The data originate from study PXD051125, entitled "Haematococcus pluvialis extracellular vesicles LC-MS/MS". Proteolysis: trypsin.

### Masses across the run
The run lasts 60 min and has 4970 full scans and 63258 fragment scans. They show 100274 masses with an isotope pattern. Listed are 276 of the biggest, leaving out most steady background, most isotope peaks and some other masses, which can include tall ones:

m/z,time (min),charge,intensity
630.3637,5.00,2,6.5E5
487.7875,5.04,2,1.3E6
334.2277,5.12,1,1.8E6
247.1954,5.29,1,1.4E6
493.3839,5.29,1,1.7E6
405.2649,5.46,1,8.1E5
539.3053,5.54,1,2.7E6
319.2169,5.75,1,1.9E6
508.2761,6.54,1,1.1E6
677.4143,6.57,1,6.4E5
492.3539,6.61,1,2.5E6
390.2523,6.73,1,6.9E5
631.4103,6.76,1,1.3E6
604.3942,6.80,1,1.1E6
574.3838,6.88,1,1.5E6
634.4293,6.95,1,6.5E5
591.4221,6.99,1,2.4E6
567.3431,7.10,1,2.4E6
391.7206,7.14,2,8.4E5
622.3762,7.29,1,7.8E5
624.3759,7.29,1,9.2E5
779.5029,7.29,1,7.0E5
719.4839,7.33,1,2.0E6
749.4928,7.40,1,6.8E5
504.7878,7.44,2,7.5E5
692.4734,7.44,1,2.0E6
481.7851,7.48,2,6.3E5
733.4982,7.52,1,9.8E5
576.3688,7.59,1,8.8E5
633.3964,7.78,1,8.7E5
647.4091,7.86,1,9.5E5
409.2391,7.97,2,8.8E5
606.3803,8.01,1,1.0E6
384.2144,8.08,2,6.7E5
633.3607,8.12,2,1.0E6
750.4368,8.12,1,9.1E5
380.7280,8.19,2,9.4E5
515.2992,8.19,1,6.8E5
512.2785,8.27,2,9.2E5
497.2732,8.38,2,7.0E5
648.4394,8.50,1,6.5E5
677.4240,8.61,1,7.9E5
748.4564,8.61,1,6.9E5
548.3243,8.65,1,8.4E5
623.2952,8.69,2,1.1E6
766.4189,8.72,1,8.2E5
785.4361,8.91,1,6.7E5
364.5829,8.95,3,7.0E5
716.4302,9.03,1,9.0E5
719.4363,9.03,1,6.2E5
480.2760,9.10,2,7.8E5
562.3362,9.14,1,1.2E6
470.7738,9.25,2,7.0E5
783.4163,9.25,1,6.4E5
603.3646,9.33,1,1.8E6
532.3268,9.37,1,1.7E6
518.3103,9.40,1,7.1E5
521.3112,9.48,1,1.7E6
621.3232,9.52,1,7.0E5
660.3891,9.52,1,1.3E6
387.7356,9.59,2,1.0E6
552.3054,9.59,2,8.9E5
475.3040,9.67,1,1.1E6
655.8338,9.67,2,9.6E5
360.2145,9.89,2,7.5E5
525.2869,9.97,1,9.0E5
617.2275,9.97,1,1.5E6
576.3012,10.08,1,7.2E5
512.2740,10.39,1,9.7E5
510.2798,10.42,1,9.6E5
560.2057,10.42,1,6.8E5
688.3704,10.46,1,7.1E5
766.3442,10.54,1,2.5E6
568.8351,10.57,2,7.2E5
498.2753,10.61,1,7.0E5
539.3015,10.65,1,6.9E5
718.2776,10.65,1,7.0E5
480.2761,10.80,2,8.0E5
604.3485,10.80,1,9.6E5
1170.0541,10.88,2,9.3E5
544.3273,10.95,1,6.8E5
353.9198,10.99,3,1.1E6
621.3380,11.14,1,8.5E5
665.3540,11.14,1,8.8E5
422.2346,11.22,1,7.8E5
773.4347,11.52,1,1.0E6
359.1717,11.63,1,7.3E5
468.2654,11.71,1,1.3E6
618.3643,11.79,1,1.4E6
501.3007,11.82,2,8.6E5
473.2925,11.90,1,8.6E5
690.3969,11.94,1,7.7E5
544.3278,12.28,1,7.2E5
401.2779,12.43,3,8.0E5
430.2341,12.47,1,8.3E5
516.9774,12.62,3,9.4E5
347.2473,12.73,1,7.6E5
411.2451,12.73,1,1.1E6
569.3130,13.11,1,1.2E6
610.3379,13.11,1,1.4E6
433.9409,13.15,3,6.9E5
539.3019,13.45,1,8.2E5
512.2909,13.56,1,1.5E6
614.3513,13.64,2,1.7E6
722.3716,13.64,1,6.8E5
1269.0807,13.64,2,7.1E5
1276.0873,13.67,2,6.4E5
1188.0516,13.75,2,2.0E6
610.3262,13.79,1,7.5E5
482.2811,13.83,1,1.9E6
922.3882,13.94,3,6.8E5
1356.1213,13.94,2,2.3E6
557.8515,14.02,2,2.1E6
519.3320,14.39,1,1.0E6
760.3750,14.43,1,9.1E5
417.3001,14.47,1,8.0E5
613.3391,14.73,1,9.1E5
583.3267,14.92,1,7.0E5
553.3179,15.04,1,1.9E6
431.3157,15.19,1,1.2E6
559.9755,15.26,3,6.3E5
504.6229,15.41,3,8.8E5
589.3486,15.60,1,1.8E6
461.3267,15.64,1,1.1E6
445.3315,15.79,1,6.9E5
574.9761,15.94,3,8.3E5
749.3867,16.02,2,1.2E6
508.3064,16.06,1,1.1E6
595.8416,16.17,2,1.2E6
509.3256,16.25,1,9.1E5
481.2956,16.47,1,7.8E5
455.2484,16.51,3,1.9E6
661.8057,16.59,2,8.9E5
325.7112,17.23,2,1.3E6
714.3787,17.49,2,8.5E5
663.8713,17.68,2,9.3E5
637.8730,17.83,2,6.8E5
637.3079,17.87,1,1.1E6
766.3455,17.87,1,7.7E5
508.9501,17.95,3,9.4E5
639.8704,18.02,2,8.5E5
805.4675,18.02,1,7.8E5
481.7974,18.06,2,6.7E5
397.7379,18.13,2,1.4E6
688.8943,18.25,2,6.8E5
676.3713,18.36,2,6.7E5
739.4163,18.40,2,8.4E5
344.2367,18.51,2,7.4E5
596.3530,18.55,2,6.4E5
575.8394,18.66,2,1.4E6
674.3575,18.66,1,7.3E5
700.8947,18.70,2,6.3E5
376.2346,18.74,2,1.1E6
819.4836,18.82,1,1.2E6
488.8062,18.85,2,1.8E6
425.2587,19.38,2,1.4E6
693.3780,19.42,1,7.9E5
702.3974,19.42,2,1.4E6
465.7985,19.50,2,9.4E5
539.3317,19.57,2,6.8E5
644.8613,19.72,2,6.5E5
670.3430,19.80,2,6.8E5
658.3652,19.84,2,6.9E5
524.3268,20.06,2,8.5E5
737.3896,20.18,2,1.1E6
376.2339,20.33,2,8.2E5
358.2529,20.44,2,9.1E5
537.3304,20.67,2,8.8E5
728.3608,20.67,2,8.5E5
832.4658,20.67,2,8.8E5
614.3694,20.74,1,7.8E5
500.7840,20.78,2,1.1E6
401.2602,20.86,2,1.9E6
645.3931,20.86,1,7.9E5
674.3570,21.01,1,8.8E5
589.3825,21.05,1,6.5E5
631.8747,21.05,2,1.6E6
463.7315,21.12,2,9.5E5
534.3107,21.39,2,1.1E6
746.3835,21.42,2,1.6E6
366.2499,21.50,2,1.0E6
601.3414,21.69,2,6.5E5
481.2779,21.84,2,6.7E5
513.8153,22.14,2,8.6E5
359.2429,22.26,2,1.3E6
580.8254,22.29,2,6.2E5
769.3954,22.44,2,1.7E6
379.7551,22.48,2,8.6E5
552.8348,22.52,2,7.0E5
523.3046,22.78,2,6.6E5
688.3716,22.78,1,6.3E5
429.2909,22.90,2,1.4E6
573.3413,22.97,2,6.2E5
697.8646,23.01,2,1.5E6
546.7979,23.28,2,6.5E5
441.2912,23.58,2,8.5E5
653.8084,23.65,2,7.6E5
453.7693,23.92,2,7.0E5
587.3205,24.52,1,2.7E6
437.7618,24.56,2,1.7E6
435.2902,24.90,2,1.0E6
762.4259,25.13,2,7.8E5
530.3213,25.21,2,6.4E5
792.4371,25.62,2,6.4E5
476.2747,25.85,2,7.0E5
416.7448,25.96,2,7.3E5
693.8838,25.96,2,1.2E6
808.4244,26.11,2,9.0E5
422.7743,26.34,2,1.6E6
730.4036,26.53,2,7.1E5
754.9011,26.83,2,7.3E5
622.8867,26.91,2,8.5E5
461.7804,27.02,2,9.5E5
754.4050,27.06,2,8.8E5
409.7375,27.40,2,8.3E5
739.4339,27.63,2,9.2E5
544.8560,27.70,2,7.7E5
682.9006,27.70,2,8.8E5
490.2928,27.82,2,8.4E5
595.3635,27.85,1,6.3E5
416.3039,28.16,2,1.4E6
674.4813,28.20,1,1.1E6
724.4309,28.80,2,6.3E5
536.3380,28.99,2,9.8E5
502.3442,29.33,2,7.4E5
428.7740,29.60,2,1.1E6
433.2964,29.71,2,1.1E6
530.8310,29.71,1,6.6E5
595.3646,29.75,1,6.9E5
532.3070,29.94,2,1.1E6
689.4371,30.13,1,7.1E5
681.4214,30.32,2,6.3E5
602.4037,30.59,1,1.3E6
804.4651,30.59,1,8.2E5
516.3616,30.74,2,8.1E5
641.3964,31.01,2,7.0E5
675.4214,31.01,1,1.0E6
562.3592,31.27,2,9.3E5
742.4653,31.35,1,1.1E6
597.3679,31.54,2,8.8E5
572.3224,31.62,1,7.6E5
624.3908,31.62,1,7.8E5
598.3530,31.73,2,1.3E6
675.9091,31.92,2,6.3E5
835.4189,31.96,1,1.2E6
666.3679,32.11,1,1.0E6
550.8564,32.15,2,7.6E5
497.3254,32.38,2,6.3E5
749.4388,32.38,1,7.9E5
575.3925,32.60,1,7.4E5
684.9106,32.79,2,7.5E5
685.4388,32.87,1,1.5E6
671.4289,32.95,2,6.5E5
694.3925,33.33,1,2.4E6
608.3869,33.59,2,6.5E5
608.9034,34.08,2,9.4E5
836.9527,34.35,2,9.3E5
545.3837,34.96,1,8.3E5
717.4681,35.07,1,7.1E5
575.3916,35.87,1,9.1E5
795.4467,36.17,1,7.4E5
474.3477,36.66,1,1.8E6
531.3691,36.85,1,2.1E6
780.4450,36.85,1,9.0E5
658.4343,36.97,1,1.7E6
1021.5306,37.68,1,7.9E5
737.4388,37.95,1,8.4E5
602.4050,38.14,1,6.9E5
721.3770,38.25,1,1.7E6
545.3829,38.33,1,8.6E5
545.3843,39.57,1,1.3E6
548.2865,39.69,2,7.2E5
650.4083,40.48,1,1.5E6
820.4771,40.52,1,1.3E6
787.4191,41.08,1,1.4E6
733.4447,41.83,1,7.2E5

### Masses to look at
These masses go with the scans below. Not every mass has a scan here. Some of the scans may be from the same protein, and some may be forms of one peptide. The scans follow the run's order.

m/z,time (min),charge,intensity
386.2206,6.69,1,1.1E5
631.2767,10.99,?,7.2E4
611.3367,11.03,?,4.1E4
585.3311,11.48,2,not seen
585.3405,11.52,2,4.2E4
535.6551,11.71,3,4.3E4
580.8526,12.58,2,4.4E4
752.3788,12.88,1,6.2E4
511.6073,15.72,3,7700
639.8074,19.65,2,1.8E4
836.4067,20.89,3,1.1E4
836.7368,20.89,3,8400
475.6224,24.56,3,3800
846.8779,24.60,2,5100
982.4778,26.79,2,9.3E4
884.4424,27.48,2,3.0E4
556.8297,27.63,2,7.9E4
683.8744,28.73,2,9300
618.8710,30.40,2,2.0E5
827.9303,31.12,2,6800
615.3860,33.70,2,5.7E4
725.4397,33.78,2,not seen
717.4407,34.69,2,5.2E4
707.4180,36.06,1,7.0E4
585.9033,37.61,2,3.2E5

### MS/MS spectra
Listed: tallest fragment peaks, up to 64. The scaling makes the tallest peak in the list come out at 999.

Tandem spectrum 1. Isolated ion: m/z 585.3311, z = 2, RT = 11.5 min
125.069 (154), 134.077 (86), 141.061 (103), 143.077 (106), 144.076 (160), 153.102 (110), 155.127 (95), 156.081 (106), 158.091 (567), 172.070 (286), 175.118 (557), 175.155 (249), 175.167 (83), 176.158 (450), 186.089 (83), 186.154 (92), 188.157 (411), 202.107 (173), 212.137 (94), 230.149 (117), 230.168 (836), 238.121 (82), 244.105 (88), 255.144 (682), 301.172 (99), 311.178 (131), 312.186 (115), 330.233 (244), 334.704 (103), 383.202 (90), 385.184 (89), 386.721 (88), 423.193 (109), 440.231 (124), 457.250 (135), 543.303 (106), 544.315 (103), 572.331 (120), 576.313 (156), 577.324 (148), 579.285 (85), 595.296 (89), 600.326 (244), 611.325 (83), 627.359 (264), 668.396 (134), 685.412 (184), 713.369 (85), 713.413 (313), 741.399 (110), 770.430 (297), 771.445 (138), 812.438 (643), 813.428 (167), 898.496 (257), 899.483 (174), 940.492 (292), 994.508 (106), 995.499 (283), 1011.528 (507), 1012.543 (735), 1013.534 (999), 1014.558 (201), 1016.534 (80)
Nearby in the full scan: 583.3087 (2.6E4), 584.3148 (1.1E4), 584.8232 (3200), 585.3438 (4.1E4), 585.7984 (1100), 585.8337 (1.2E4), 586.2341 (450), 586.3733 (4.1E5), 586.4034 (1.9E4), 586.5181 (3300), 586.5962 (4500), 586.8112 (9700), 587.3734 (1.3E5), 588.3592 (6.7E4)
Likeliest peptide: [TMT6plex]-QANGLGQPR
Reliability: 99%
Source protein: AB hydrolase-1 domain-containing protein (HaLaN_15228, A0A699Z741, Haematococcus lacustris)
Peaks accounted for:
230.17 → whole tag
255.14 → y2-NH3
812.44 → y8
158.09 → y1-NH3
175.12 → y1
713.41 → b5
770.43 → b6
627.36 → y6
898.50 → b7
330.23 → a1
600.33 → b4
457.25 → y4
440.23 → y4-NH3
572.33 → a4
741.40 → y7
543.30 → b3
383.20 → y3-NH3

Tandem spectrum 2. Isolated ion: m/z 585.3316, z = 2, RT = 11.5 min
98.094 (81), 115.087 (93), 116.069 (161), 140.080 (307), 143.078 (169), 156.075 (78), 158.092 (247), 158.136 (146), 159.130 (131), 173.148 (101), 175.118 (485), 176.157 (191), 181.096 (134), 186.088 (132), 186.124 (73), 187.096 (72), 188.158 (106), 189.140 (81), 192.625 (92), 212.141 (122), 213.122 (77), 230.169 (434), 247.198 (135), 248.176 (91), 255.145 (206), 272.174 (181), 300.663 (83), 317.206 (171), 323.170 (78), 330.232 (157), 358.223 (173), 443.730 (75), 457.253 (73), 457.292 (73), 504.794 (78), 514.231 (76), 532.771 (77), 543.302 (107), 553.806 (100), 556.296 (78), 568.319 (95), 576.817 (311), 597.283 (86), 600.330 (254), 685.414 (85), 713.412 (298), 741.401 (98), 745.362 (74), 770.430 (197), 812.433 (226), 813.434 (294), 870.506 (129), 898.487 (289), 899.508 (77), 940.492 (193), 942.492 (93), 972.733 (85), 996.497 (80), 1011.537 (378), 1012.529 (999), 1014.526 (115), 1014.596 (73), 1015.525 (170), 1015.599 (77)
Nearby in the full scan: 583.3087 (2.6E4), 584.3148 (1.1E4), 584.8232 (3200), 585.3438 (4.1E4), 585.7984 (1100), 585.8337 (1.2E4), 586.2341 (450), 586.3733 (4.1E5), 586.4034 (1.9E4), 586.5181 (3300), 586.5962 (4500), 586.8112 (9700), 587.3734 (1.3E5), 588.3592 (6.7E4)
Same precursor as scan 1 and at about the same time. Recurring here: that scan's b4, b5, b6, b7, y1, y4, y7 and y8.
Likeliest peptide: [TMT6plex]-QANGLGQPR
Reliability: 99%
Source protein: AB hydrolase-1 domain-containing protein (HaLaN_15228, A0A699Z741, Haematococcus lacustris)
Peaks accounted for:
175.12 → y1
230.17 → whole tag
576.82 → precursor-NH3 2+
713.41 → b5
898.49 → b7
600.33 → b4
158.09 → y1-NH3
812.43 → y8
255.15 → y2-NH3
770.43 → b6
272.17 → y2
358.22 → b1
330.23 → a1
543.30 → b3
741.40 → y7
685.41 → a5
457.25 → y4

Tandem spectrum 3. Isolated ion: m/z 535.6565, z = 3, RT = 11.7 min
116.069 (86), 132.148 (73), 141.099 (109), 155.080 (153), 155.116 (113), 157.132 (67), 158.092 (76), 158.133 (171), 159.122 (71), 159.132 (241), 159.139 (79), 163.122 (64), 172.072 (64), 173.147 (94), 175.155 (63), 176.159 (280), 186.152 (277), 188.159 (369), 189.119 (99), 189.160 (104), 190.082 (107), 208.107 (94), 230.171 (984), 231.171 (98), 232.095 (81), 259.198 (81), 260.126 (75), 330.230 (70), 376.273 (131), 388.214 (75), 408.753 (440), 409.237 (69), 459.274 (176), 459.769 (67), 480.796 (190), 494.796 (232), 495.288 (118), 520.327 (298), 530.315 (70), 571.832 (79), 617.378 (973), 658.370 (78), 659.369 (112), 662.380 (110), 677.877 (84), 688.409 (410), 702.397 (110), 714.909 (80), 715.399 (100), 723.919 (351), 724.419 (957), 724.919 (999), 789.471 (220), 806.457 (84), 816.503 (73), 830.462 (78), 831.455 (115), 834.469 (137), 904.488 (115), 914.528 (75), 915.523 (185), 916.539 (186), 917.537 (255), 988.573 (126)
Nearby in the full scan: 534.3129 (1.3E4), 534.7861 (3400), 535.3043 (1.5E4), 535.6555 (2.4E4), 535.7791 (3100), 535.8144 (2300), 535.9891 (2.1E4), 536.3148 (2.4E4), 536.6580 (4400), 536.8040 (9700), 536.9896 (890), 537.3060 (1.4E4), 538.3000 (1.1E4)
Likeliest peptide: [TMT6plex]-NK[TMT6plex]DTAPGSK[TMT6plex]
Reliability: 99%
Source protein: phosphoglucomutase (alpha-D-glucose-1,6-bisphosphate-dependent) (HaLaN_08667, A0A699ZBQ4, Haematococcus lacustris)
Peaks accounted for:
230.17 → whole tag
617.38 → y4
408.75 → b3 2+
688.41 → y5
520.33 → y3
917.54 → b4
494.80 → b5 2+
789.47 → y6
459.27 → b4 2+
376.27 → y1
988.57 → b5
904.49 → y7
571.83 → b7 2+
816.50 → b3

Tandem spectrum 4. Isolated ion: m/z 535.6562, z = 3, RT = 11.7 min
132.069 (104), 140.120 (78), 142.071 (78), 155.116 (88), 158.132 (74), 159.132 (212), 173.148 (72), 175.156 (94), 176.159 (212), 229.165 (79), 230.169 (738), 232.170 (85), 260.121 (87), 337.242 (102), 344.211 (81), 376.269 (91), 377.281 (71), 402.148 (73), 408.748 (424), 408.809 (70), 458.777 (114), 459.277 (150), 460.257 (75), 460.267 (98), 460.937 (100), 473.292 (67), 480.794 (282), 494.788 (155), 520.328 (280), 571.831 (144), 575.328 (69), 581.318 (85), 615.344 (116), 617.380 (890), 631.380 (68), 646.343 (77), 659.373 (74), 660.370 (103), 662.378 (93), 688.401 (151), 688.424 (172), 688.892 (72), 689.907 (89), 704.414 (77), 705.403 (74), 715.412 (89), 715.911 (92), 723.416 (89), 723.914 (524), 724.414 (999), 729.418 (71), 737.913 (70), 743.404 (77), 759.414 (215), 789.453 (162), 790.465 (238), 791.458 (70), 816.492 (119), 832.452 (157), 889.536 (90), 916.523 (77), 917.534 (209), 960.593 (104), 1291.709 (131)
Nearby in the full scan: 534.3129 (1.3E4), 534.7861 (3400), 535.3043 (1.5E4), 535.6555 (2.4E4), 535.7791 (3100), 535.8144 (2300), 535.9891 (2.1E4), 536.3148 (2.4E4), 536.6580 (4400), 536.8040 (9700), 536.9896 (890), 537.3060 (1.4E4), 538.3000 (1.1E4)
Same precursor as scan 3 and at about the same time. The peaks in common include scan 3's b4 2+, b5 2+, b7 2+, y1, y3, y4, y5 and y6.
Likeliest peptide: [TMT6plex]-NK[TMT6plex]DTAPGSK[TMT6plex]
Reliability: 99%
Source protein: phosphoglucomutase (alpha-D-glucose-1,6-bisphosphate-dependent) (HaLaN_08667, A0A699ZBQ4, Haematococcus lacustris)
Peaks accounted for:
617.38 → y4
230.17 → whole tag
408.75 → b3 2+
520.33 → y3
917.53 → b4
688.42 → y5
789.45 → y6
494.79 → b5 2+
459.28 → b4 2+
571.83 → b7 2+
816.49 → b3
615.34 → b8 2+
376.27 → y1
344.21 → b1
631.38 → y8 2+

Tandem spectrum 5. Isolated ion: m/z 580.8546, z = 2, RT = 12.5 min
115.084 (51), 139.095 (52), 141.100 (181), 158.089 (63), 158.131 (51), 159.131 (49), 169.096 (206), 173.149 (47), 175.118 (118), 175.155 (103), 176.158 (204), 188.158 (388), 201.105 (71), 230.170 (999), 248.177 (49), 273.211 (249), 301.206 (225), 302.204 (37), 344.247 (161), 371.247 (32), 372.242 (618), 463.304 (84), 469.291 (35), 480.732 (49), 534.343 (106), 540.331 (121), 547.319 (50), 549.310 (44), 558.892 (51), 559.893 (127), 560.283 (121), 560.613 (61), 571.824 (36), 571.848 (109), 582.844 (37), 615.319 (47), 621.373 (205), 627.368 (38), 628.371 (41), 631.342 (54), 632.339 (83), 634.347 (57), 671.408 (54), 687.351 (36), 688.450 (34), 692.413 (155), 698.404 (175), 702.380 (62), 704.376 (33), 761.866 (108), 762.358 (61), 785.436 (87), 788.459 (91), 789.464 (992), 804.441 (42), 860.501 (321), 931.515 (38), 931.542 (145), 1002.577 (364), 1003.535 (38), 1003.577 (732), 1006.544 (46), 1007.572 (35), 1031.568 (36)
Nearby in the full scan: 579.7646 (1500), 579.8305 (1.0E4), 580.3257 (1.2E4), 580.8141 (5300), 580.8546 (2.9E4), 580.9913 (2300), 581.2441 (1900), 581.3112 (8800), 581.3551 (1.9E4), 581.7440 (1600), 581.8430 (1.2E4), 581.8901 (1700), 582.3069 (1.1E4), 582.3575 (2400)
Likeliest peptide: [TMT6plex]-AAPASASK[TMT6plex]
Reliability: 99%
Source protein: NADPH-protochlorophyllide oxidoreductase (HaLaN_21149, A0A699ZXR8, Haematococcus lacustris)
Peaks accounted for:
230.17 → whole tag
789.46 → y6
372.24 → b2
860.50 → y7
273.21 → a1
301.21 → b1
169.10 → internal-AP
621.37 → y4
141.10 → internal-AP-CO
698.40 → b6
344.25 → a2
692.41 → y5
540.33 → b4
571.85 → precursor-H2O 2+
534.34 → y3
785.44 → b7
463.30 → y2
627.37 → b5
469.29 → b3

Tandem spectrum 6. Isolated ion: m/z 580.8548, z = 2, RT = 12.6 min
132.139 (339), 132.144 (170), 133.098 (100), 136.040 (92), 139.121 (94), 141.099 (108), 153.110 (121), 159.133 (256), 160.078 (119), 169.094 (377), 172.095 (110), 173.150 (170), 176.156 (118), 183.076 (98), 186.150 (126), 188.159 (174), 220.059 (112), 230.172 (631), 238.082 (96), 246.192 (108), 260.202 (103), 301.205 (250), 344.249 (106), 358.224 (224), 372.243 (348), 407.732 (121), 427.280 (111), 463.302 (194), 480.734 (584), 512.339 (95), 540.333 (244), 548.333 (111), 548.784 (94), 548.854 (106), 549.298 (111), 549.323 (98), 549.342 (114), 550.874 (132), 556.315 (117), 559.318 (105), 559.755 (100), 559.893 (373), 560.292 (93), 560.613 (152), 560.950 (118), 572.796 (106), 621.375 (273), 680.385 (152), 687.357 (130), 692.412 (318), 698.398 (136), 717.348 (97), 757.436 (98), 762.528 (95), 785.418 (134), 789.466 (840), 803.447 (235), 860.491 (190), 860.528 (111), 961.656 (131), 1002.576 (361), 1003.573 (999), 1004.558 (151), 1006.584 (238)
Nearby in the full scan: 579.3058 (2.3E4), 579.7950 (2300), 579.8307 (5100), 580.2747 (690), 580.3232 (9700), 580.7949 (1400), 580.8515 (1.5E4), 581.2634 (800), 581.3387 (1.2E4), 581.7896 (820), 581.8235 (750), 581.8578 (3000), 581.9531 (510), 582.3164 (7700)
The same precursor as scan 5 and at about the same time. The peaks in common include scan 5's b2, b4, b6, y2, y4, y5, y6 and y7.
Likeliest peptide: [TMT6plex]-AAPASASK[TMT6plex]
Reliability: 95%
Source protein: NADPH-protochlorophyllide oxidoreductase (HaLaN_21149, A0A699ZXR8, Haematococcus lacustris)
Peaks accounted for:
789.47 → y6
372.24 → b2
692.41 → y5
621.38 → y4
301.21 → b1
540.33 → b4
463.30 → y2
860.49 → y7
680.39 → b6-H2O
698.40 → b6
344.25 → a2
512.34 → a4

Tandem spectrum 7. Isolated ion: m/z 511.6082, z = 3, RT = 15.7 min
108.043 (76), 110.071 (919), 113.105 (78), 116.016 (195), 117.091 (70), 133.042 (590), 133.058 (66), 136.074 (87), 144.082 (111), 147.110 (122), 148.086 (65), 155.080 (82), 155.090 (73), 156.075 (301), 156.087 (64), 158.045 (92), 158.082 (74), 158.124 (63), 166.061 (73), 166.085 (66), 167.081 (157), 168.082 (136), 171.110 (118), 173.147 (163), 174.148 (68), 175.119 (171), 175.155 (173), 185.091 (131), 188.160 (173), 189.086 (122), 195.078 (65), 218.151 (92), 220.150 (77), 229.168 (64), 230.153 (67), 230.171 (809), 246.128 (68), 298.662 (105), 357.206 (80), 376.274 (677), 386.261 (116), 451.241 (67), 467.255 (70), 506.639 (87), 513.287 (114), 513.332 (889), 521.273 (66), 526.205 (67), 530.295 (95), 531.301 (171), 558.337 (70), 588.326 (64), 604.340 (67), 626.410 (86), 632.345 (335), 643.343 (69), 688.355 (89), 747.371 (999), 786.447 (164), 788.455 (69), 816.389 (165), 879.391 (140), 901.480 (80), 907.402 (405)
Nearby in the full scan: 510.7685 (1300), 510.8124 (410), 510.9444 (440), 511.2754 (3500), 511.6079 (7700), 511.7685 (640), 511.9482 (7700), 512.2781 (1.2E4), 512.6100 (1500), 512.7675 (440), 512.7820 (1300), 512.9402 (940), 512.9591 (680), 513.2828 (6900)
Likeliest peptide: [TMT6plex]-AETTDC[Carbamidomethyl]IHK[TMT6plex]
Reliability: 99%
Source protein: Elongation factor 3 (HaLaN_15471, A0A699ZAE7, Haematococcus lacustris)
Peaks accounted for:
747.37 → b5
110.07 → immonium H
513.33 → y2
230.17 → whole tag
376.27 → y1
133.04 → immonium C(cam)
907.40 → b6
632.35 → b4
531.30 → b3
786.45 → y4
513.29 → b3-H2O
901.48 → y5
451.24 → y5 2+
526.21 → internal-DC[Carbamidomethyl]IH

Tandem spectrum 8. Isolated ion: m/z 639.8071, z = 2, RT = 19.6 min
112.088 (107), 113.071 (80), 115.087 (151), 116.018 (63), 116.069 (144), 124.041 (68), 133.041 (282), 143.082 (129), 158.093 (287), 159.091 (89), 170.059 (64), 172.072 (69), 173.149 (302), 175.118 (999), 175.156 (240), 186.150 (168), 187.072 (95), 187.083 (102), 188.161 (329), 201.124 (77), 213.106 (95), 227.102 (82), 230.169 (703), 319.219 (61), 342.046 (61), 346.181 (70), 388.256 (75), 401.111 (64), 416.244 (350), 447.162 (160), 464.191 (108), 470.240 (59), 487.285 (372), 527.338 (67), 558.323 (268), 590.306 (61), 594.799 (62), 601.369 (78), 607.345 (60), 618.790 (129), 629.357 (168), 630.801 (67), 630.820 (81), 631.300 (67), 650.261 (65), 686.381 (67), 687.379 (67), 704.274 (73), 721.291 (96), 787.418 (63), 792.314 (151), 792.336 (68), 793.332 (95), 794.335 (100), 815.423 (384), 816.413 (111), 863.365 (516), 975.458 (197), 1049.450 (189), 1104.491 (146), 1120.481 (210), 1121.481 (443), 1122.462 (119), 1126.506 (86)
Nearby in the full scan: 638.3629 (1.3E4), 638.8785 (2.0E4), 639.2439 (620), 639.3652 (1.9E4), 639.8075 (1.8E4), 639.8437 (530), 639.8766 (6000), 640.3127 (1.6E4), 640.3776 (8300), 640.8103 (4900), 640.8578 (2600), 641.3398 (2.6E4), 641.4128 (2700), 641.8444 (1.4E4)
Likeliest peptide: [TMT6plex]-WAAAGEC[Carbamidomethyl]ER
Reliability: 99%
Source protein: ShKT domain-containing protein (HaLaN_17019, A0A699ZM10, Haematococcus lacustris)
Peaks accounted for:
175.12 → y1
230.17 → whole tag
863.37 → y8
815.42 → b6
487.29 → b2
416.24 → b1
158.09 → y1-NH3
133.04 → immonium C(cam)
558.32 → b3
975.46 → b7
629.36 → b4
447.16 → y3-NH3
115.09 → internal-AA-CO
1104.49 → b8
143.08 → internal-AA
464.19 → y3
112.09 → immonium R-NH3
721.29 → y6
187.07 → internal-GE
159.09 → immonium W
388.26 → a1
792.34 → y7
631.30 → precursor-NH3 2+
630.80 → precursor-H2O 2+
686.38 → b5

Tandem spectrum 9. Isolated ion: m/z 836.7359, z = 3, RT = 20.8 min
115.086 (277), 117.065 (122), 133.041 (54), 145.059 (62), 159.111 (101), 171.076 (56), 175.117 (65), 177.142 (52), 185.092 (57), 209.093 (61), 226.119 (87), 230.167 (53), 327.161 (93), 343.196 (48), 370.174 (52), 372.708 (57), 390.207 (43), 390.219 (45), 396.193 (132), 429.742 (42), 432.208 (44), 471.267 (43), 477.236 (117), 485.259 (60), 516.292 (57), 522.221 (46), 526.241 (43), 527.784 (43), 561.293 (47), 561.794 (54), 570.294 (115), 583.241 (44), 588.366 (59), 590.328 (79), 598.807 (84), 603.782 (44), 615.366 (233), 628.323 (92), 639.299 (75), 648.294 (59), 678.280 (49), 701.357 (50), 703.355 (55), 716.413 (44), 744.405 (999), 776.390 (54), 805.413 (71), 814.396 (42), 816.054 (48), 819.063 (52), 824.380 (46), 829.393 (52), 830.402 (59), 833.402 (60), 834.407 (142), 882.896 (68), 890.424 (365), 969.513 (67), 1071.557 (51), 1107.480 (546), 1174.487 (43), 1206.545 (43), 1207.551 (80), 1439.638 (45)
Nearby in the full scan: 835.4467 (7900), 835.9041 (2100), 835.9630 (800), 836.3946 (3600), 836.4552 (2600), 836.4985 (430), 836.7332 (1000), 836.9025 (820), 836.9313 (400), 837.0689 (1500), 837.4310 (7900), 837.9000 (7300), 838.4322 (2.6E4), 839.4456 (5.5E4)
Likeliest peptide: [TMT6plex]-GTAGVEPQTSGGVGC[Carbamidomethyl]SGGELSSGAR at M+1
Reliability: 90%
Source protein: AB hydrolase-1 domain-containing protein (HaLaN_15228, A0A699Z741, Haematococcus lacustris)
Peaks accounted for:
744.41 → b6
615.37 → b5
834.41 → y9 iso1
477.24 → y5
590.33 → y6
969.51 → b8
175.12 → y1
833.40 → y9
830.40 → precursor-H2O 3+
516.29 → b4
133.04 → immonium C(cam)
776.39 → y8
230.17 → whole tag
701.36 → y7-H2O
716.41 → a6
390.21 → y4

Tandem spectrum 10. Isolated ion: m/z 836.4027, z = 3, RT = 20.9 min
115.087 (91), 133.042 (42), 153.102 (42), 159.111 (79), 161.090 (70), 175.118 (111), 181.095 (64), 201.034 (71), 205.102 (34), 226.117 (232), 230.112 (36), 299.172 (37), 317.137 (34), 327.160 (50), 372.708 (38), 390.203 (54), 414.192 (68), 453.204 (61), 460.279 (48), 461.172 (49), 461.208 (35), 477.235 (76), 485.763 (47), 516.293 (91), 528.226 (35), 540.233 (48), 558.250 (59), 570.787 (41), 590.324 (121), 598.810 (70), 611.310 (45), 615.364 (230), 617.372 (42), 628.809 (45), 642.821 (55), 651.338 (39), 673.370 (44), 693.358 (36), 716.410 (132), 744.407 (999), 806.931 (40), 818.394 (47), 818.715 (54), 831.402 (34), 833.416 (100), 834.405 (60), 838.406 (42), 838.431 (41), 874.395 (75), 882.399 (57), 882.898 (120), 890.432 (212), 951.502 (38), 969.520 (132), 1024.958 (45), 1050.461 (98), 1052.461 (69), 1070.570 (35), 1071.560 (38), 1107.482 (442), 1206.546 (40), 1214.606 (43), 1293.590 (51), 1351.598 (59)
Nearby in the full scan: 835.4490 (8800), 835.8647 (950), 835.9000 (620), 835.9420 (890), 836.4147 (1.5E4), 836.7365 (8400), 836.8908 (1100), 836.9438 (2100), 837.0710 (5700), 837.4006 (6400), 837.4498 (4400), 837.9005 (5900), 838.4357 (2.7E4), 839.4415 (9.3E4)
Likeliest peptide: [TMT6plex]-GTAGVEPQTSGGVGC[Carbamidomethyl]SGGELSSGAR
Reliability: 99%
Source protein: AB hydrolase-1 domain-containing protein (HaLaN_15228, A0A699Z741, Haematococcus lacustris)
Peaks accounted for:
744.41 → b6
615.36 → b5
716.41 → a6
969.52 → b8
590.32 → y6
882.90 → y19 2+ iso1
175.12 → y1
833.42 → y9
516.29 → b4
477.24 → y5
882.40 → y19 2+
390.20 → y4
1293.59 → y14
1024.96 → y22 2+
1214.61 → b11
133.04 → immonium C(cam)
951.50 → b8-H2O
230.11 → internal-TAG
1070.57 → b9

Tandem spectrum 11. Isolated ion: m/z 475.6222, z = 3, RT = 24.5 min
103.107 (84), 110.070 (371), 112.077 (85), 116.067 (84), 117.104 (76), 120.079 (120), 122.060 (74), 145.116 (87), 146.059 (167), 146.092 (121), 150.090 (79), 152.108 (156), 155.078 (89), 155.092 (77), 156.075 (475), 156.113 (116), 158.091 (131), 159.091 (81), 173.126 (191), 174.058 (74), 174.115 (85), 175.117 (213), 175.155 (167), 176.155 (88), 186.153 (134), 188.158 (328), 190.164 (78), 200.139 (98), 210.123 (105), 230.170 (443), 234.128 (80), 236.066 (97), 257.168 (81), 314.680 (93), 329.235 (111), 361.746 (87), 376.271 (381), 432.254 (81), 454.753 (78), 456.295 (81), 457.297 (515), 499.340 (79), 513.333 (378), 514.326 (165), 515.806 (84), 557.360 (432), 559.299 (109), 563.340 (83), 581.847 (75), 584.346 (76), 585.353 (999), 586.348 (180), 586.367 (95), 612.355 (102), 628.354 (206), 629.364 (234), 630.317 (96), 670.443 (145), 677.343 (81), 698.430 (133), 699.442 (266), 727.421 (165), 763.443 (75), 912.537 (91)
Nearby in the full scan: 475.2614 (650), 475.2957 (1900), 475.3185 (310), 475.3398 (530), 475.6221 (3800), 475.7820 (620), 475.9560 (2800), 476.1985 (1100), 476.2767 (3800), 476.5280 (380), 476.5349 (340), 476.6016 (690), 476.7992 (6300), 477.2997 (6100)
Likeliest peptide: [TMT6plex]-VQQLVDHK[TMT6plex]
Reliability: 99%
Source protein: a variant or close relative of Elongation factor 3 (HaLaN_15471, A0A699ZAE7, Haematococcus lacustris)
Peaks accounted for:
585.35 → b3
557.36 → a3
376.27 → y1
513.33 → y2
110.07 → immonium H
628.35 → y3
727.42 → y4
698.43 → b4
329.24 → b1
314.68 → y3 2+
257.17 → y2 2+

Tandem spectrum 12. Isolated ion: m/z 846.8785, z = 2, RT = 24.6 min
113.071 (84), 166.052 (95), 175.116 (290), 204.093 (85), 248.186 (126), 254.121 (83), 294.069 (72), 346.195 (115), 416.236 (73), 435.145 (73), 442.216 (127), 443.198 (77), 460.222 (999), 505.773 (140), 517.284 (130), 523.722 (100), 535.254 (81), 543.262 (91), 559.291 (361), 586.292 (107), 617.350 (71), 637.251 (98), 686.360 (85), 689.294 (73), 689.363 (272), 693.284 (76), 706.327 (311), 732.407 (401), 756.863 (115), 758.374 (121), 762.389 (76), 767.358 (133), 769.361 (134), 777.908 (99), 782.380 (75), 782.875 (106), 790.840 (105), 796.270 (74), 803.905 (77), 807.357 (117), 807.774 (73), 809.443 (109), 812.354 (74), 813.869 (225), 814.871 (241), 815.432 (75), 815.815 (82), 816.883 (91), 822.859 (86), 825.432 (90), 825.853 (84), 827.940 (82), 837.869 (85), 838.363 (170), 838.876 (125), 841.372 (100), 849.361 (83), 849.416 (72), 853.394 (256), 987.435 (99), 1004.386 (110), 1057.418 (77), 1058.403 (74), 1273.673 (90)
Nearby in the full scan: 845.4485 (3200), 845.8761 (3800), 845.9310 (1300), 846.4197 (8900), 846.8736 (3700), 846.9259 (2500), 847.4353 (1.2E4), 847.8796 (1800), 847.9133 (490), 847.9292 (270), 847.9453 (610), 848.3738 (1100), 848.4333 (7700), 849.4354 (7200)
Likeliest peptide: [TMT6plex]-DATTAC[Trioxidation]FM[Oxidation]VNGNR
Reliability: 90%
Source protein: Elongation factor 3 (HaLaN_15471, A0A699ZAE7, Haematococcus lacustris)
Peaks accounted for:
460.22 → y4
559.29 → y5
706.33 → y6
175.12 → y1
689.36 → b5
853.39 → y7
814.87 → precursor-CH4SO 2+
838.36 → precursor-NH3 2+
517.28 → b3
442.22 → y4-H2O
1004.39 → y8
987.44 → b7
837.87 → precursor-H2O 2+
443.20 → y4-NH3
1058.40 → y9-NH3
416.24 → b2
689.29 → y6-NH3

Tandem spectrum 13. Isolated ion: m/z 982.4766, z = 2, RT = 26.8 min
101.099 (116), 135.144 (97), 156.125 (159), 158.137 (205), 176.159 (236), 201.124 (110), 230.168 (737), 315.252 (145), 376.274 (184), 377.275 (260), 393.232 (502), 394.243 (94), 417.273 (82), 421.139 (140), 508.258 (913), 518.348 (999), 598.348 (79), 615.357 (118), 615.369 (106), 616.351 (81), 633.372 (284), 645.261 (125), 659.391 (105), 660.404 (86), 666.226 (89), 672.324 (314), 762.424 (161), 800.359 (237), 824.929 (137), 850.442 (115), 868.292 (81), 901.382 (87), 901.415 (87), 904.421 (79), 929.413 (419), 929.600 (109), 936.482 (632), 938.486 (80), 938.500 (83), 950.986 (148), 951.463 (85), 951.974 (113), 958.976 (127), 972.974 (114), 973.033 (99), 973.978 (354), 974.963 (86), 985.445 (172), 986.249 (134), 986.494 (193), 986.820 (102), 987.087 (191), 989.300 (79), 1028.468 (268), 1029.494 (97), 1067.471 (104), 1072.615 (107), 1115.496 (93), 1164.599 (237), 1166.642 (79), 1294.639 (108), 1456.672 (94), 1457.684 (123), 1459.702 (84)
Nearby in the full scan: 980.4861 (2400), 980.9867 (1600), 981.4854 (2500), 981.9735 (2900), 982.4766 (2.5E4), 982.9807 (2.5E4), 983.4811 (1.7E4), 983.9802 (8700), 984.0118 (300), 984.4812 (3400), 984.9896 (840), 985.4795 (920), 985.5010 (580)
Likeliest peptide: [TMT6plex]-YDYEEVSSEDAAK[TMT6plex]
Reliability: 99%
Source protein: phosphoglucomutase (alpha-D-glucose-1,6-bisphosphate-dependent) (HaLaN_08667, A0A699ZBQ4, Haematococcus lacustris)
Peaks accounted for:
518.35 → y3
508.26 → b2
230.17 → whole tag
936.48 → y7
393.23 → b1
929.41 → b5
973.98 → precursor-NH3 2+
633.37 → y4
1028.47 → b6
800.36 → b4
1164.60 → y9
376.27 → y1
762.42 → y5
1457.68 → y11 iso1
615.37 → y4-H2O
1456.67 → y11
1115.50 → b7
901.42 → a5
616.35 → y4-NH3

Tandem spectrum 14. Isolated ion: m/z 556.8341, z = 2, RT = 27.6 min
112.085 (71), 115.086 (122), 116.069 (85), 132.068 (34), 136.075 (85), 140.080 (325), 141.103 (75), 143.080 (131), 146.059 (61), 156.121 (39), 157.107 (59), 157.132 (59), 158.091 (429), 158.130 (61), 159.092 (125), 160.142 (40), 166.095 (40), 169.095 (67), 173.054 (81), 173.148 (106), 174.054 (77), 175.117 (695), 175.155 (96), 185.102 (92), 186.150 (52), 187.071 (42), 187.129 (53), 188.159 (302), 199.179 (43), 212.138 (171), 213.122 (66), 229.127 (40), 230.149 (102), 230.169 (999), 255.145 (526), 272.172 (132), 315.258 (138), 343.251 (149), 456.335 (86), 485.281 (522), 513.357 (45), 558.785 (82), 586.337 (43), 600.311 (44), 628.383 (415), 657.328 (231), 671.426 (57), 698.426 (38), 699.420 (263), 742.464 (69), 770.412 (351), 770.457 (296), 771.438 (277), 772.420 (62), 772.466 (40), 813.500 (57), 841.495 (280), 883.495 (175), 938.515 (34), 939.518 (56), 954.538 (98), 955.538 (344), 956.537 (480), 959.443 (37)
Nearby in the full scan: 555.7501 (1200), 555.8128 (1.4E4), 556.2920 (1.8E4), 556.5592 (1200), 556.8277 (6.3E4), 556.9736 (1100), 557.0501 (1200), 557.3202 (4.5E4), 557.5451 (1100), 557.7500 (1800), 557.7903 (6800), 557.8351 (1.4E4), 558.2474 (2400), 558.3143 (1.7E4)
Likeliest peptide: [TMT6plex]-LLGDAAAPR
Reliability: 99%
Source protein: Uncharacterized protein (HaLaN_20477, A0A699ZXD0, Haematococcus lacustris)
Peaks accounted for:
230.17 → whole tag
175.12 → y1
255.15 → y2-NH3
485.28 → y5
158.09 → y1-NH3
628.38 → b4
770.41 → y8
770.46 → b6
841.50 → b7
699.42 → b5
657.33 → y7
343.25 → b1
315.26 → a1
272.17 → y2
143.08 → internal-AA
115.09 → internal-AA-CO
456.34 → b2
173.05 → internal-GD
141.10 → internal-AP-CO
112.09 → immonium R-NH3
742.46 → a6
169.10 → internal-AP
157.11 → y1-H2O
813.50 → a7
671.43 → a5
513.36 → b3
600.31 → y6
187.07 → internal-DA

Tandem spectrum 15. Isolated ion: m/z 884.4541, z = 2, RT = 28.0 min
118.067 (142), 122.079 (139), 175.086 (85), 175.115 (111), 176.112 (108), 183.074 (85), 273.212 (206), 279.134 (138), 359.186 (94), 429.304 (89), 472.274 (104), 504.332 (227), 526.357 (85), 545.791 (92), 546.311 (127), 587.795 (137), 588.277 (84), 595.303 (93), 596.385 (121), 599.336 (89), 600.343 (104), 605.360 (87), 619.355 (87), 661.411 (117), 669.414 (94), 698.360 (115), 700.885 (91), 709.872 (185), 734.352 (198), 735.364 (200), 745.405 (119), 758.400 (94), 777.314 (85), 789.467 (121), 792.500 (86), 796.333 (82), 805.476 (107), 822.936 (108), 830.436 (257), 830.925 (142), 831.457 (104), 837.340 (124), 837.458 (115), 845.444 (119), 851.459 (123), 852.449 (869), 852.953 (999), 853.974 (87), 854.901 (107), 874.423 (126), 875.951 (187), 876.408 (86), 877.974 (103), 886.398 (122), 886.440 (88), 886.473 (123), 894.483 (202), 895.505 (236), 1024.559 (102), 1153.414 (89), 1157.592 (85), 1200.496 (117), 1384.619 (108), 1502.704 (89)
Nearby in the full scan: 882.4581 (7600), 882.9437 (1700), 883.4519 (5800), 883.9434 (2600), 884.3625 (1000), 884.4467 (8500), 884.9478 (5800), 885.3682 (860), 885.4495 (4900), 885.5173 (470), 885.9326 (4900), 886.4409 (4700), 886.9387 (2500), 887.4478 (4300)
Likeliest peptide: [TMT6plex]-APM[Oxidation]VDN[Deamidated]GAFDGAK[TMT6plex]
Reliability: 45%
Other candidates: other (confidence 55%)
Source protein: NADPH-protochlorophyllide oxidoreductase (HaLaN_21149, A0A699ZXR8, Haematococcus lacustris), if the peptide is right
Peaks accounted for:
852.95 → precursor-CH4SO 2+ iso1
852.45 → precursor-CH4SO 2+
504.33 → y3
273.21 → a1
894.48 → y7
734.35 → y12 2+
875.95 → precursor-NH3 2+
874.42 → b6
837.46 → y6
619.36 → y4

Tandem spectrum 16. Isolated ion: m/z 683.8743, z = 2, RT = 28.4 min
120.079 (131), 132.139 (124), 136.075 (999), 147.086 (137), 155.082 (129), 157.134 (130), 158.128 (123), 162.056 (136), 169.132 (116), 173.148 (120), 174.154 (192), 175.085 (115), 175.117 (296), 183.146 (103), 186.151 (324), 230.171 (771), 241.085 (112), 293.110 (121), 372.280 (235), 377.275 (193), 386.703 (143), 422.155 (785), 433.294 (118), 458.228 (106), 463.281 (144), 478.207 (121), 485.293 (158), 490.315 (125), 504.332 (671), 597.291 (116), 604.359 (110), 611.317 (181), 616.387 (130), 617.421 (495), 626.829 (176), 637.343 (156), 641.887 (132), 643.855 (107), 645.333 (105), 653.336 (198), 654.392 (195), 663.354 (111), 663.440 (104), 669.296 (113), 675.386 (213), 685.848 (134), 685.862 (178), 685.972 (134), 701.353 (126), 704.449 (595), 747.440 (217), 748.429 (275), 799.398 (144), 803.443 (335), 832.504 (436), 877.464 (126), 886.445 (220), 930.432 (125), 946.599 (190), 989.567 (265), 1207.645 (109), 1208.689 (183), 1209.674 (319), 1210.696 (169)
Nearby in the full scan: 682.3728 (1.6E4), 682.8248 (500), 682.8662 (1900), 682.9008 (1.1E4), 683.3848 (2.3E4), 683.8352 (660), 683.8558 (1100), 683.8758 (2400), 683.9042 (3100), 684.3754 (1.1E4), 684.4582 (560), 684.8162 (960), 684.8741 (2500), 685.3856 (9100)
Likeliest peptide: YEELQSLAGK[TMT6plex]
Reliability: 99%
Peaks accounted for:
136.08 → immonium Y
422.16 → b3
230.17 → whole tag
504.33 → y3
704.45 → y5
617.42 → y4
832.50 → y6
293.11 → b2
433.29 → y2

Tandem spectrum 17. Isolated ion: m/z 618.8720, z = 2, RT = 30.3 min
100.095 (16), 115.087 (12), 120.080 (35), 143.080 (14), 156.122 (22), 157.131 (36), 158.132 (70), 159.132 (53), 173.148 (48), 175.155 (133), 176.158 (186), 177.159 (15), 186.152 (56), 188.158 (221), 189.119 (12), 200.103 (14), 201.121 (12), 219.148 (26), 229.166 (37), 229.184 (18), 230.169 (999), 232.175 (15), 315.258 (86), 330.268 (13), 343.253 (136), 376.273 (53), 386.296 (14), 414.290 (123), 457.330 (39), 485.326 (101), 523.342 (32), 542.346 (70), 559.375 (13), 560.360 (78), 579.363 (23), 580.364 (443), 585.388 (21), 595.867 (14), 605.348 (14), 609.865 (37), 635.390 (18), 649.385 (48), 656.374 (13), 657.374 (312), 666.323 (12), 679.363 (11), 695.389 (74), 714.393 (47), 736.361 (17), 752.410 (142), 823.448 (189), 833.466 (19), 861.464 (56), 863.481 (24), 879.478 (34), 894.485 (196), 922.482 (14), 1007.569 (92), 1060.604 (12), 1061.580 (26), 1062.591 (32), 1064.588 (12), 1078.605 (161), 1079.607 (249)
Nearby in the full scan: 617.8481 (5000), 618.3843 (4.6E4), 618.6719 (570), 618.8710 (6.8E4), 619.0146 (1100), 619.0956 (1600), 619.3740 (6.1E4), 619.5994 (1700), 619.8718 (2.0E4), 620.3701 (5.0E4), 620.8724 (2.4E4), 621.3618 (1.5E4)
Likeliest peptide: [TMT6plex]-LAAGN[Deamidated]GFK[TMT6plex]
Reliability: 99%
Source protein: phosphoglucomutase (alpha-D-glucose-1,6-bisphosphate-dependent) (HaLaN_08667, A0A699ZBQ4, Haematococcus lacustris)
Peaks accounted for:
230.17 → whole tag
580.36 → y3
657.37 → b5
894.49 → y7
823.45 → y6
752.41 → y5
343.25 → b1
414.29 → b2
485.33 → b3
315.26 → a1
695.39 → y4
542.35 → b4
861.46 → b7
376.27 → y1
714.39 → b6
457.33 → a3
609.87 → precursor-H2O 2+
120.08 → immonium F
523.34 → y2
833.47 → a7
200.10 → internal-AAG
386.30 → a2
143.08 → internal-AA
115.09 → internal-AA-CO

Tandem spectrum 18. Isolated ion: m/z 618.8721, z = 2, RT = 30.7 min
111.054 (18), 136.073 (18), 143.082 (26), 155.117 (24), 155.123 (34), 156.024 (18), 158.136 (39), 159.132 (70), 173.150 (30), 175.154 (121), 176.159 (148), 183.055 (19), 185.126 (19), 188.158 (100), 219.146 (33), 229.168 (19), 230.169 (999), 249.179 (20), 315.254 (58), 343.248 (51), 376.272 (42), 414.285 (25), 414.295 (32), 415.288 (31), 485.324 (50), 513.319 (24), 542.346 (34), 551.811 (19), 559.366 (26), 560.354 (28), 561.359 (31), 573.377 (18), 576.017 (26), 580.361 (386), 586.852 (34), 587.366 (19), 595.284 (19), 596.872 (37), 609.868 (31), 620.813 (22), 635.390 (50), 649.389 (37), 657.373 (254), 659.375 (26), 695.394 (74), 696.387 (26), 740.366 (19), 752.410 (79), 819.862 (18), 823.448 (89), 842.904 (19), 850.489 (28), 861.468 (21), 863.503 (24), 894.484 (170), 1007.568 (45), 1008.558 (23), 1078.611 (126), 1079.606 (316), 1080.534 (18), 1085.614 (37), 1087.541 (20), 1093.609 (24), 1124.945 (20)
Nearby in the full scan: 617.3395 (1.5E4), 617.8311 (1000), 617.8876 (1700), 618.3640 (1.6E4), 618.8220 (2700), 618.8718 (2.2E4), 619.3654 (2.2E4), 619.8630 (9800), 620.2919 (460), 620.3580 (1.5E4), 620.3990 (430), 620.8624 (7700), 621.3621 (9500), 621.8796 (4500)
Same precursor as scan 17 and at about the same time. The peaks in common include scan 17's b5, b7, y1, y3, y4, y5, y6 and y7.
Likeliest peptide: [TMT6plex]-LAAGN[Deamidated]GFK[TMT6plex]
Reliability: 99%
Source protein: phosphoglucomutase (alpha-D-glucose-1,6-bisphosphate-dependent) (HaLaN_08667, A0A699ZBQ4, Haematococcus lacustris)
Peaks accounted for:
230.17 → whole tag
580.36 → y3
657.37 → b5
894.48 → y7
823.45 → y6
752.41 → y5
695.39 → y4
315.25 → a1
343.25 → b1
485.32 → b3
376.27 → y1
542.35 → b4
414.30 → b2
609.87 → precursor-H2O 2+
696.39 → b6-H2O
861.47 → b7

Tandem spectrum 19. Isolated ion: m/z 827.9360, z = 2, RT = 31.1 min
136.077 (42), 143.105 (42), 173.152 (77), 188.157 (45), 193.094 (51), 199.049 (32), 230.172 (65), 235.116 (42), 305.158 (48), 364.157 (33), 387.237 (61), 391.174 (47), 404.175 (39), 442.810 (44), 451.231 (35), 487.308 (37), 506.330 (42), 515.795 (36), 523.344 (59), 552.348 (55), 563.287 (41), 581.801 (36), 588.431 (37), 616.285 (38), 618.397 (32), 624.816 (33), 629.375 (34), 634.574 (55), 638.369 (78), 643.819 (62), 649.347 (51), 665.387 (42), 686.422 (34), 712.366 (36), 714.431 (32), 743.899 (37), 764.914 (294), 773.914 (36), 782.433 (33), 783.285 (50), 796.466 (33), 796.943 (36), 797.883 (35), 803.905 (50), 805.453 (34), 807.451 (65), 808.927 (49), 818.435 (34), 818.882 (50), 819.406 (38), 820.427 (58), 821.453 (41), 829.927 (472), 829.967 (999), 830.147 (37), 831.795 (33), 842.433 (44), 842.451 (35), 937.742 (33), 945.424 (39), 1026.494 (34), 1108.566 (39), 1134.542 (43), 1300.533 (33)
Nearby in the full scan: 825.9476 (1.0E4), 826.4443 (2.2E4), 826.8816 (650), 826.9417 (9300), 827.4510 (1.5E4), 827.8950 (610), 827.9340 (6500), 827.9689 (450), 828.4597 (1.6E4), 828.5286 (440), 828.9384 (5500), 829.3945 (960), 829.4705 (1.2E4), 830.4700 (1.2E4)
Likeliest peptide: unknown

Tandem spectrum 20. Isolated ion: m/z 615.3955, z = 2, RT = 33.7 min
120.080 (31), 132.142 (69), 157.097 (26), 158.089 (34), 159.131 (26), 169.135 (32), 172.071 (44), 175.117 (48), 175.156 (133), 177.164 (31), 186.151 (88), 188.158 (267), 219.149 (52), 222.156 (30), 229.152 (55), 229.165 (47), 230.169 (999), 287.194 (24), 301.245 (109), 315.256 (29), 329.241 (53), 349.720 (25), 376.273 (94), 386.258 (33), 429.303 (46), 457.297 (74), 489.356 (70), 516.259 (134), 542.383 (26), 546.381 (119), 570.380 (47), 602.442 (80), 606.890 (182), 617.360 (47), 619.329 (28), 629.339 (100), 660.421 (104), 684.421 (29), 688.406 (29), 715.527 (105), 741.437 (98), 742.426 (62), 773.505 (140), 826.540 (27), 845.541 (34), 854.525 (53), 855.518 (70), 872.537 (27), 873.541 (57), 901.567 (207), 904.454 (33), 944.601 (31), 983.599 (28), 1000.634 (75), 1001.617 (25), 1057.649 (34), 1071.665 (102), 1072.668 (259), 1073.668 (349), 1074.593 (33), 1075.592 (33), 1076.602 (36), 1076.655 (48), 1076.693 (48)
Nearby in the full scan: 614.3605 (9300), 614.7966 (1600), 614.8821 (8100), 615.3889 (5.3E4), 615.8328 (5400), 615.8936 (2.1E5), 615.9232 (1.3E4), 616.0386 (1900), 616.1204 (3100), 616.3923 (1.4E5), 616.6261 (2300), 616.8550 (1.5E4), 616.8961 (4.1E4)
Likeliest peptide: [TMT6plex]-VGALNGLK[TMT6plex]
Reliability: 90%
Source protein: Elongation factor 3 (HaLaN_15471, A0A699ZAE7, Haematococcus lacustris)
Peaks accounted for:
230.17 → whole tag
901.57 → y7
606.89 → precursor-NH3 2+
773.51 → y5
546.38 → y3
301.25 → a1
660.42 → y4
741.44 → b6
376.27 → y1
457.30 → b3
489.36 → y2
329.24 → b1
854.53 → b7
570.38 → b4
429.30 → a3
386.26 → b2
684.42 → b5
542.38 → a4

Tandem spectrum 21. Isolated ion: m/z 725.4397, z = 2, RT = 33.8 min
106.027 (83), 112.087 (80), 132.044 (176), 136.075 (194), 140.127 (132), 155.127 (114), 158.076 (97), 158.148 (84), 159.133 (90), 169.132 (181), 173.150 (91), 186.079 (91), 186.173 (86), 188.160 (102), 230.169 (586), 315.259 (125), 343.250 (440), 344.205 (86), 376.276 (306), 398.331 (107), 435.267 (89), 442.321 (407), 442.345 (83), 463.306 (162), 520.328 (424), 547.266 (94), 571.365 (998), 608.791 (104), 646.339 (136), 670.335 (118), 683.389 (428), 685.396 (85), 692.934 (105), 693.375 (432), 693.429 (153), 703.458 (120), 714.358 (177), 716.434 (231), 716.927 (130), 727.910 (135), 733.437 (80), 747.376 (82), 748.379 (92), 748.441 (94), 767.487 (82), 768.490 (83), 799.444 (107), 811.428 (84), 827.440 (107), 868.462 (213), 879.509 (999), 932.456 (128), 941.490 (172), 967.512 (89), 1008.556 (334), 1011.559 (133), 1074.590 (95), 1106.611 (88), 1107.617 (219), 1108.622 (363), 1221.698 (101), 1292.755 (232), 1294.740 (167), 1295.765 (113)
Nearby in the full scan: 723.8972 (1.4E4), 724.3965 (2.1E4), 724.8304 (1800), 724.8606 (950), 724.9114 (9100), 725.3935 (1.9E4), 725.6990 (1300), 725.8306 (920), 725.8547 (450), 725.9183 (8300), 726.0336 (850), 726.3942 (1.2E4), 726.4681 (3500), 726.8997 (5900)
Likeliest peptide: [TMT6plex]-LVEPVYGSK[TMT6plex]
Reliability: 99%
Source protein: Uncharacterized protein (HaLaN_10375, A0A699YVX2, Haematococcus lacustris)
Peaks accounted for:
879.51 → y6
571.37 → b3
230.17 → whole tag
343.25 → b1
683.39 → y4
520.33 → y3
442.32 → b2
1008.56 → y7
376.28 → y1
716.43 → precursor-H2O 2+
1107.62 → y8
136.08 → immonium Y
463.31 → y2
716.93 → precursor-NH3 2+
315.26 → a1
1074.59 → b8
767.49 → b5

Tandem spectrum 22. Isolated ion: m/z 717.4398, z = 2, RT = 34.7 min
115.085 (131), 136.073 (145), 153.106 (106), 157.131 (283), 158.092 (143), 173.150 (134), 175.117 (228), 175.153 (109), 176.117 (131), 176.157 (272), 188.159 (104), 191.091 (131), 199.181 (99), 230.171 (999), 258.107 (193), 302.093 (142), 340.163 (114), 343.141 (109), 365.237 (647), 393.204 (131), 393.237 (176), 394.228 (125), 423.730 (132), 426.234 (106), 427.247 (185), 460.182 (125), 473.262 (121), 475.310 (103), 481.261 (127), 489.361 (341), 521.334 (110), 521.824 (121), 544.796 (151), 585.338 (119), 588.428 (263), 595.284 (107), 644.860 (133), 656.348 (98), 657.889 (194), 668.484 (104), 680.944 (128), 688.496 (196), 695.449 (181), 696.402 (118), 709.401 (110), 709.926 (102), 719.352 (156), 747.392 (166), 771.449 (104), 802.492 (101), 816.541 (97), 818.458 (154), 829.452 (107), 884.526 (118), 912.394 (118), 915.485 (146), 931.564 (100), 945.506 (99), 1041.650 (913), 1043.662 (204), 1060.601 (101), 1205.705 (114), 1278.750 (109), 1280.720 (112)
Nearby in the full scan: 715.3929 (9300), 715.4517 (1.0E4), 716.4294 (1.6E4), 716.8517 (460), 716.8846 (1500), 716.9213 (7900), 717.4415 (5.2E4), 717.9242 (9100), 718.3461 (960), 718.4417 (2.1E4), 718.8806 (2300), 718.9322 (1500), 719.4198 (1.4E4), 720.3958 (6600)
Likeliest peptide: [TMT6plex]-YPQEVVLK[TMT6plex]
Reliability: 95%
Source protein: TOG domain-containing protein (HaLaN_20241, A0A699ZNH5, Haematococcus lacustris)
Peaks accounted for:
230.17 → whole tag
1041.65 → y7
365.24 → a1
489.36 → y2
588.43 → y3
393.24 → b1
747.39 → b4
136.07 → immonium Y
521.33 → y7 2+
945.51 → b6
816.54 → y5

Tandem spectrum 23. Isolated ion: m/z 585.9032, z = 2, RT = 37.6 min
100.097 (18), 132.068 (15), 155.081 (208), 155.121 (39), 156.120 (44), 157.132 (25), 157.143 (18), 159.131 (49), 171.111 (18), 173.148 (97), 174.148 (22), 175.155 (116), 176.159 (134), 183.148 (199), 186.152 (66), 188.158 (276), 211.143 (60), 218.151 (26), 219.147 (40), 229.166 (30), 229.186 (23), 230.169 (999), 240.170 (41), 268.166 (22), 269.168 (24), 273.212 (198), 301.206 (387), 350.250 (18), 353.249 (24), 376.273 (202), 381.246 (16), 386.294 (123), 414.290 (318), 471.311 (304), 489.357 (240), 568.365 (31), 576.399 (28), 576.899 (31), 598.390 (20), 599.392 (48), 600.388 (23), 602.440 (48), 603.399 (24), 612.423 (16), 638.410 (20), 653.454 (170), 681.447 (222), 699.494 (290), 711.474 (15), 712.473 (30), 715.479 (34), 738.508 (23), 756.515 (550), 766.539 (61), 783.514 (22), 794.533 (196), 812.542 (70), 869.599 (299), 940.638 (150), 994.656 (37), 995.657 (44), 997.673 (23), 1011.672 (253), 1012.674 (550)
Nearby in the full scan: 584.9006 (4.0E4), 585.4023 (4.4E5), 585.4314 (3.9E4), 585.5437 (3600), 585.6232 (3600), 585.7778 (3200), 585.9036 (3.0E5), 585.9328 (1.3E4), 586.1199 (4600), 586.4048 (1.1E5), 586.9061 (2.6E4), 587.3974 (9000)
Likeliest peptide: [TMT6plex]-ALGPIIK[TMT6plex] at M+1
Reliability: 99%
Source protein: phosphoglucomutase (alpha-D-glucose-1,6-bisphosphate-dependent) (HaLaN_08667, A0A699ZBQ4, Haematococcus lacustris)
Peaks accounted for:
230.17 → whole tag
756.52 → y5
301.21 → b1
414.29 → b2
471.31 → b3
869.60 → y6
699.49 → y4
489.36 → y2
681.45 → b5
155.08 → internal-GP
376.27 → y1
183.15 → internal-PI-CO
273.21 → a1
794.53 → b6
653.45 → a5
386.29 → a2
766.54 → a6
211.14 → internal-PI
602.44 → y3
568.37 → b4
576.90 → precursor-H2O 2+ iso1
576.40 → precursor-H2O 2+
268.17 → internal-LGP
171.11 → internal-LG
350.25 → y4 2+
381.25 → internal-LGPI

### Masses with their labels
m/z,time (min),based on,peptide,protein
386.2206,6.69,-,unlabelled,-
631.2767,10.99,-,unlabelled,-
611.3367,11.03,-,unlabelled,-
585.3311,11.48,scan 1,[TMT6plex]-QANGLGQPR,AB hydrolase-1 domain-containing protein (A0A699Z741)
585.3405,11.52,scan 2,[TMT6plex]-QANGLGQPR,AB hydrolase-1 domain-containing protein (A0A699Z741)
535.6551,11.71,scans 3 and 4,[TMT6plex]-NK[TMT6plex]DTAPGSK[TMT6plex],"phosphoglucomutase (alpha-D-glucose-1,6-bisphosphate-dependent) (A0A699ZBQ4)"
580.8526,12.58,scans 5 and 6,[TMT6plex]-AAPASASK[TMT6plex],NADPH-protochlorophyllide oxidoreductase (A0A699ZXR8)
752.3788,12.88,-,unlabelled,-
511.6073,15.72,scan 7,[TMT6plex]-AETTDC[Carbamidomethyl]IHK[TMT6plex],Elongation factor 3 (A0A699ZAE7)
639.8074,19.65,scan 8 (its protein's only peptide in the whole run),[TMT6plex]-WAAAGEC[Carbamidomethyl]ER,ShKT domain-containing protein (A0A699ZM10) (rests on one peptide)
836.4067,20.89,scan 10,[TMT6plex]-GTAGVEPQTSGGVGC[Carbamidomethyl]SGGELSSGAR,AB hydrolase-1 domain-containing protein (A0A699Z741)
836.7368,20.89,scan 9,[TMT6plex]-GTAGVEPQTSGGVGC[Carbamidomethyl]SGGELSSGAR at M+1,AB hydrolase-1 domain-containing protein (A0A699Z741)
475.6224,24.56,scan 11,[TMT6plex]-VQQLVDHK[TMT6plex],a variant or close relative of Elongation factor 3 (A0A699ZAE7)
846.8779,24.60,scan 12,[TMT6plex]-DATTAC[Trioxidation]FM[Oxidation]VNGNR,Elongation factor 3 (A0A699ZAE7)
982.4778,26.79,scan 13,[TMT6plex]-YDYEEVSSEDAAK[TMT6plex],"phosphoglucomutase (alpha-D-glucose-1,6-bisphosphate-dependent) (A0A699ZBQ4)"
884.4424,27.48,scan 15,[TMT6plex]-APM[Oxidation]VDN[Deamidated]GAFDGAK[TMT6plex] (only a guess),"NADPH-protochlorophyllide oxidoreductase (A0A699ZXR8), if the peptide is right"
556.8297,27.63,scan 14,[TMT6plex]-LLGDAAAPR,Uncharacterized protein (A0A699ZXD0)
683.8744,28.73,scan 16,YEELQSLAGK[TMT6plex],-
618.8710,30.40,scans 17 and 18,[TMT6plex]-LAAGN[Deamidated]GFK[TMT6plex],"phosphoglucomutase (alpha-D-glucose-1,6-bisphosphate-dependent) (A0A699ZBQ4)"
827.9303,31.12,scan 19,unlabelled,-
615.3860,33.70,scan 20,[TMT6plex]-VGALNGLK[TMT6plex],Elongation factor 3 (A0A699ZAE7)
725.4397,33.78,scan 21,[TMT6plex]-LVEPVYGSK[TMT6plex],Uncharacterized protein (A0A699YVX2)
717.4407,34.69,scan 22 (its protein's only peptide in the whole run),[TMT6plex]-YPQEVVLK[TMT6plex],TOG domain-containing protein (A0A699ZNH5) (rests on one peptide)
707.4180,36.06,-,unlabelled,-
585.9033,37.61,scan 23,[TMT6plex]-ALGPIIK[TMT6plex] at M+1,"phosphoglucomutase (alpha-D-glucose-1,6-bisphosphate-dependent) (A0A699ZBQ4)"

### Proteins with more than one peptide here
- Scans 1, 2, 9 and 10: 2 peptides of AB hydrolase-1 domain-containing protein (HaLaN_15228, A0A699Z741, Haematococcus lacustris). These scans cover residues 183-191 and 199-223 of its 494 residues.
- Scans 3, 4, 13, 17, 18 and 23: 4 peptides of phosphoglucomutase (alpha-D-glucose-1,6-bisphosphate-dependent) (HaLaN_08667, A0A699ZBQ4, Haematococcus lacustris). These scans cover residues 39-46, 373-381, 404-416 and 506-512 of its 533 residues.
- Scans 7, 11, 12 and 20: 4 peptides of Elongation factor 3 (HaLaN_15471, A0A699ZAE7, Haematococcus lacustris) or of its close relatives.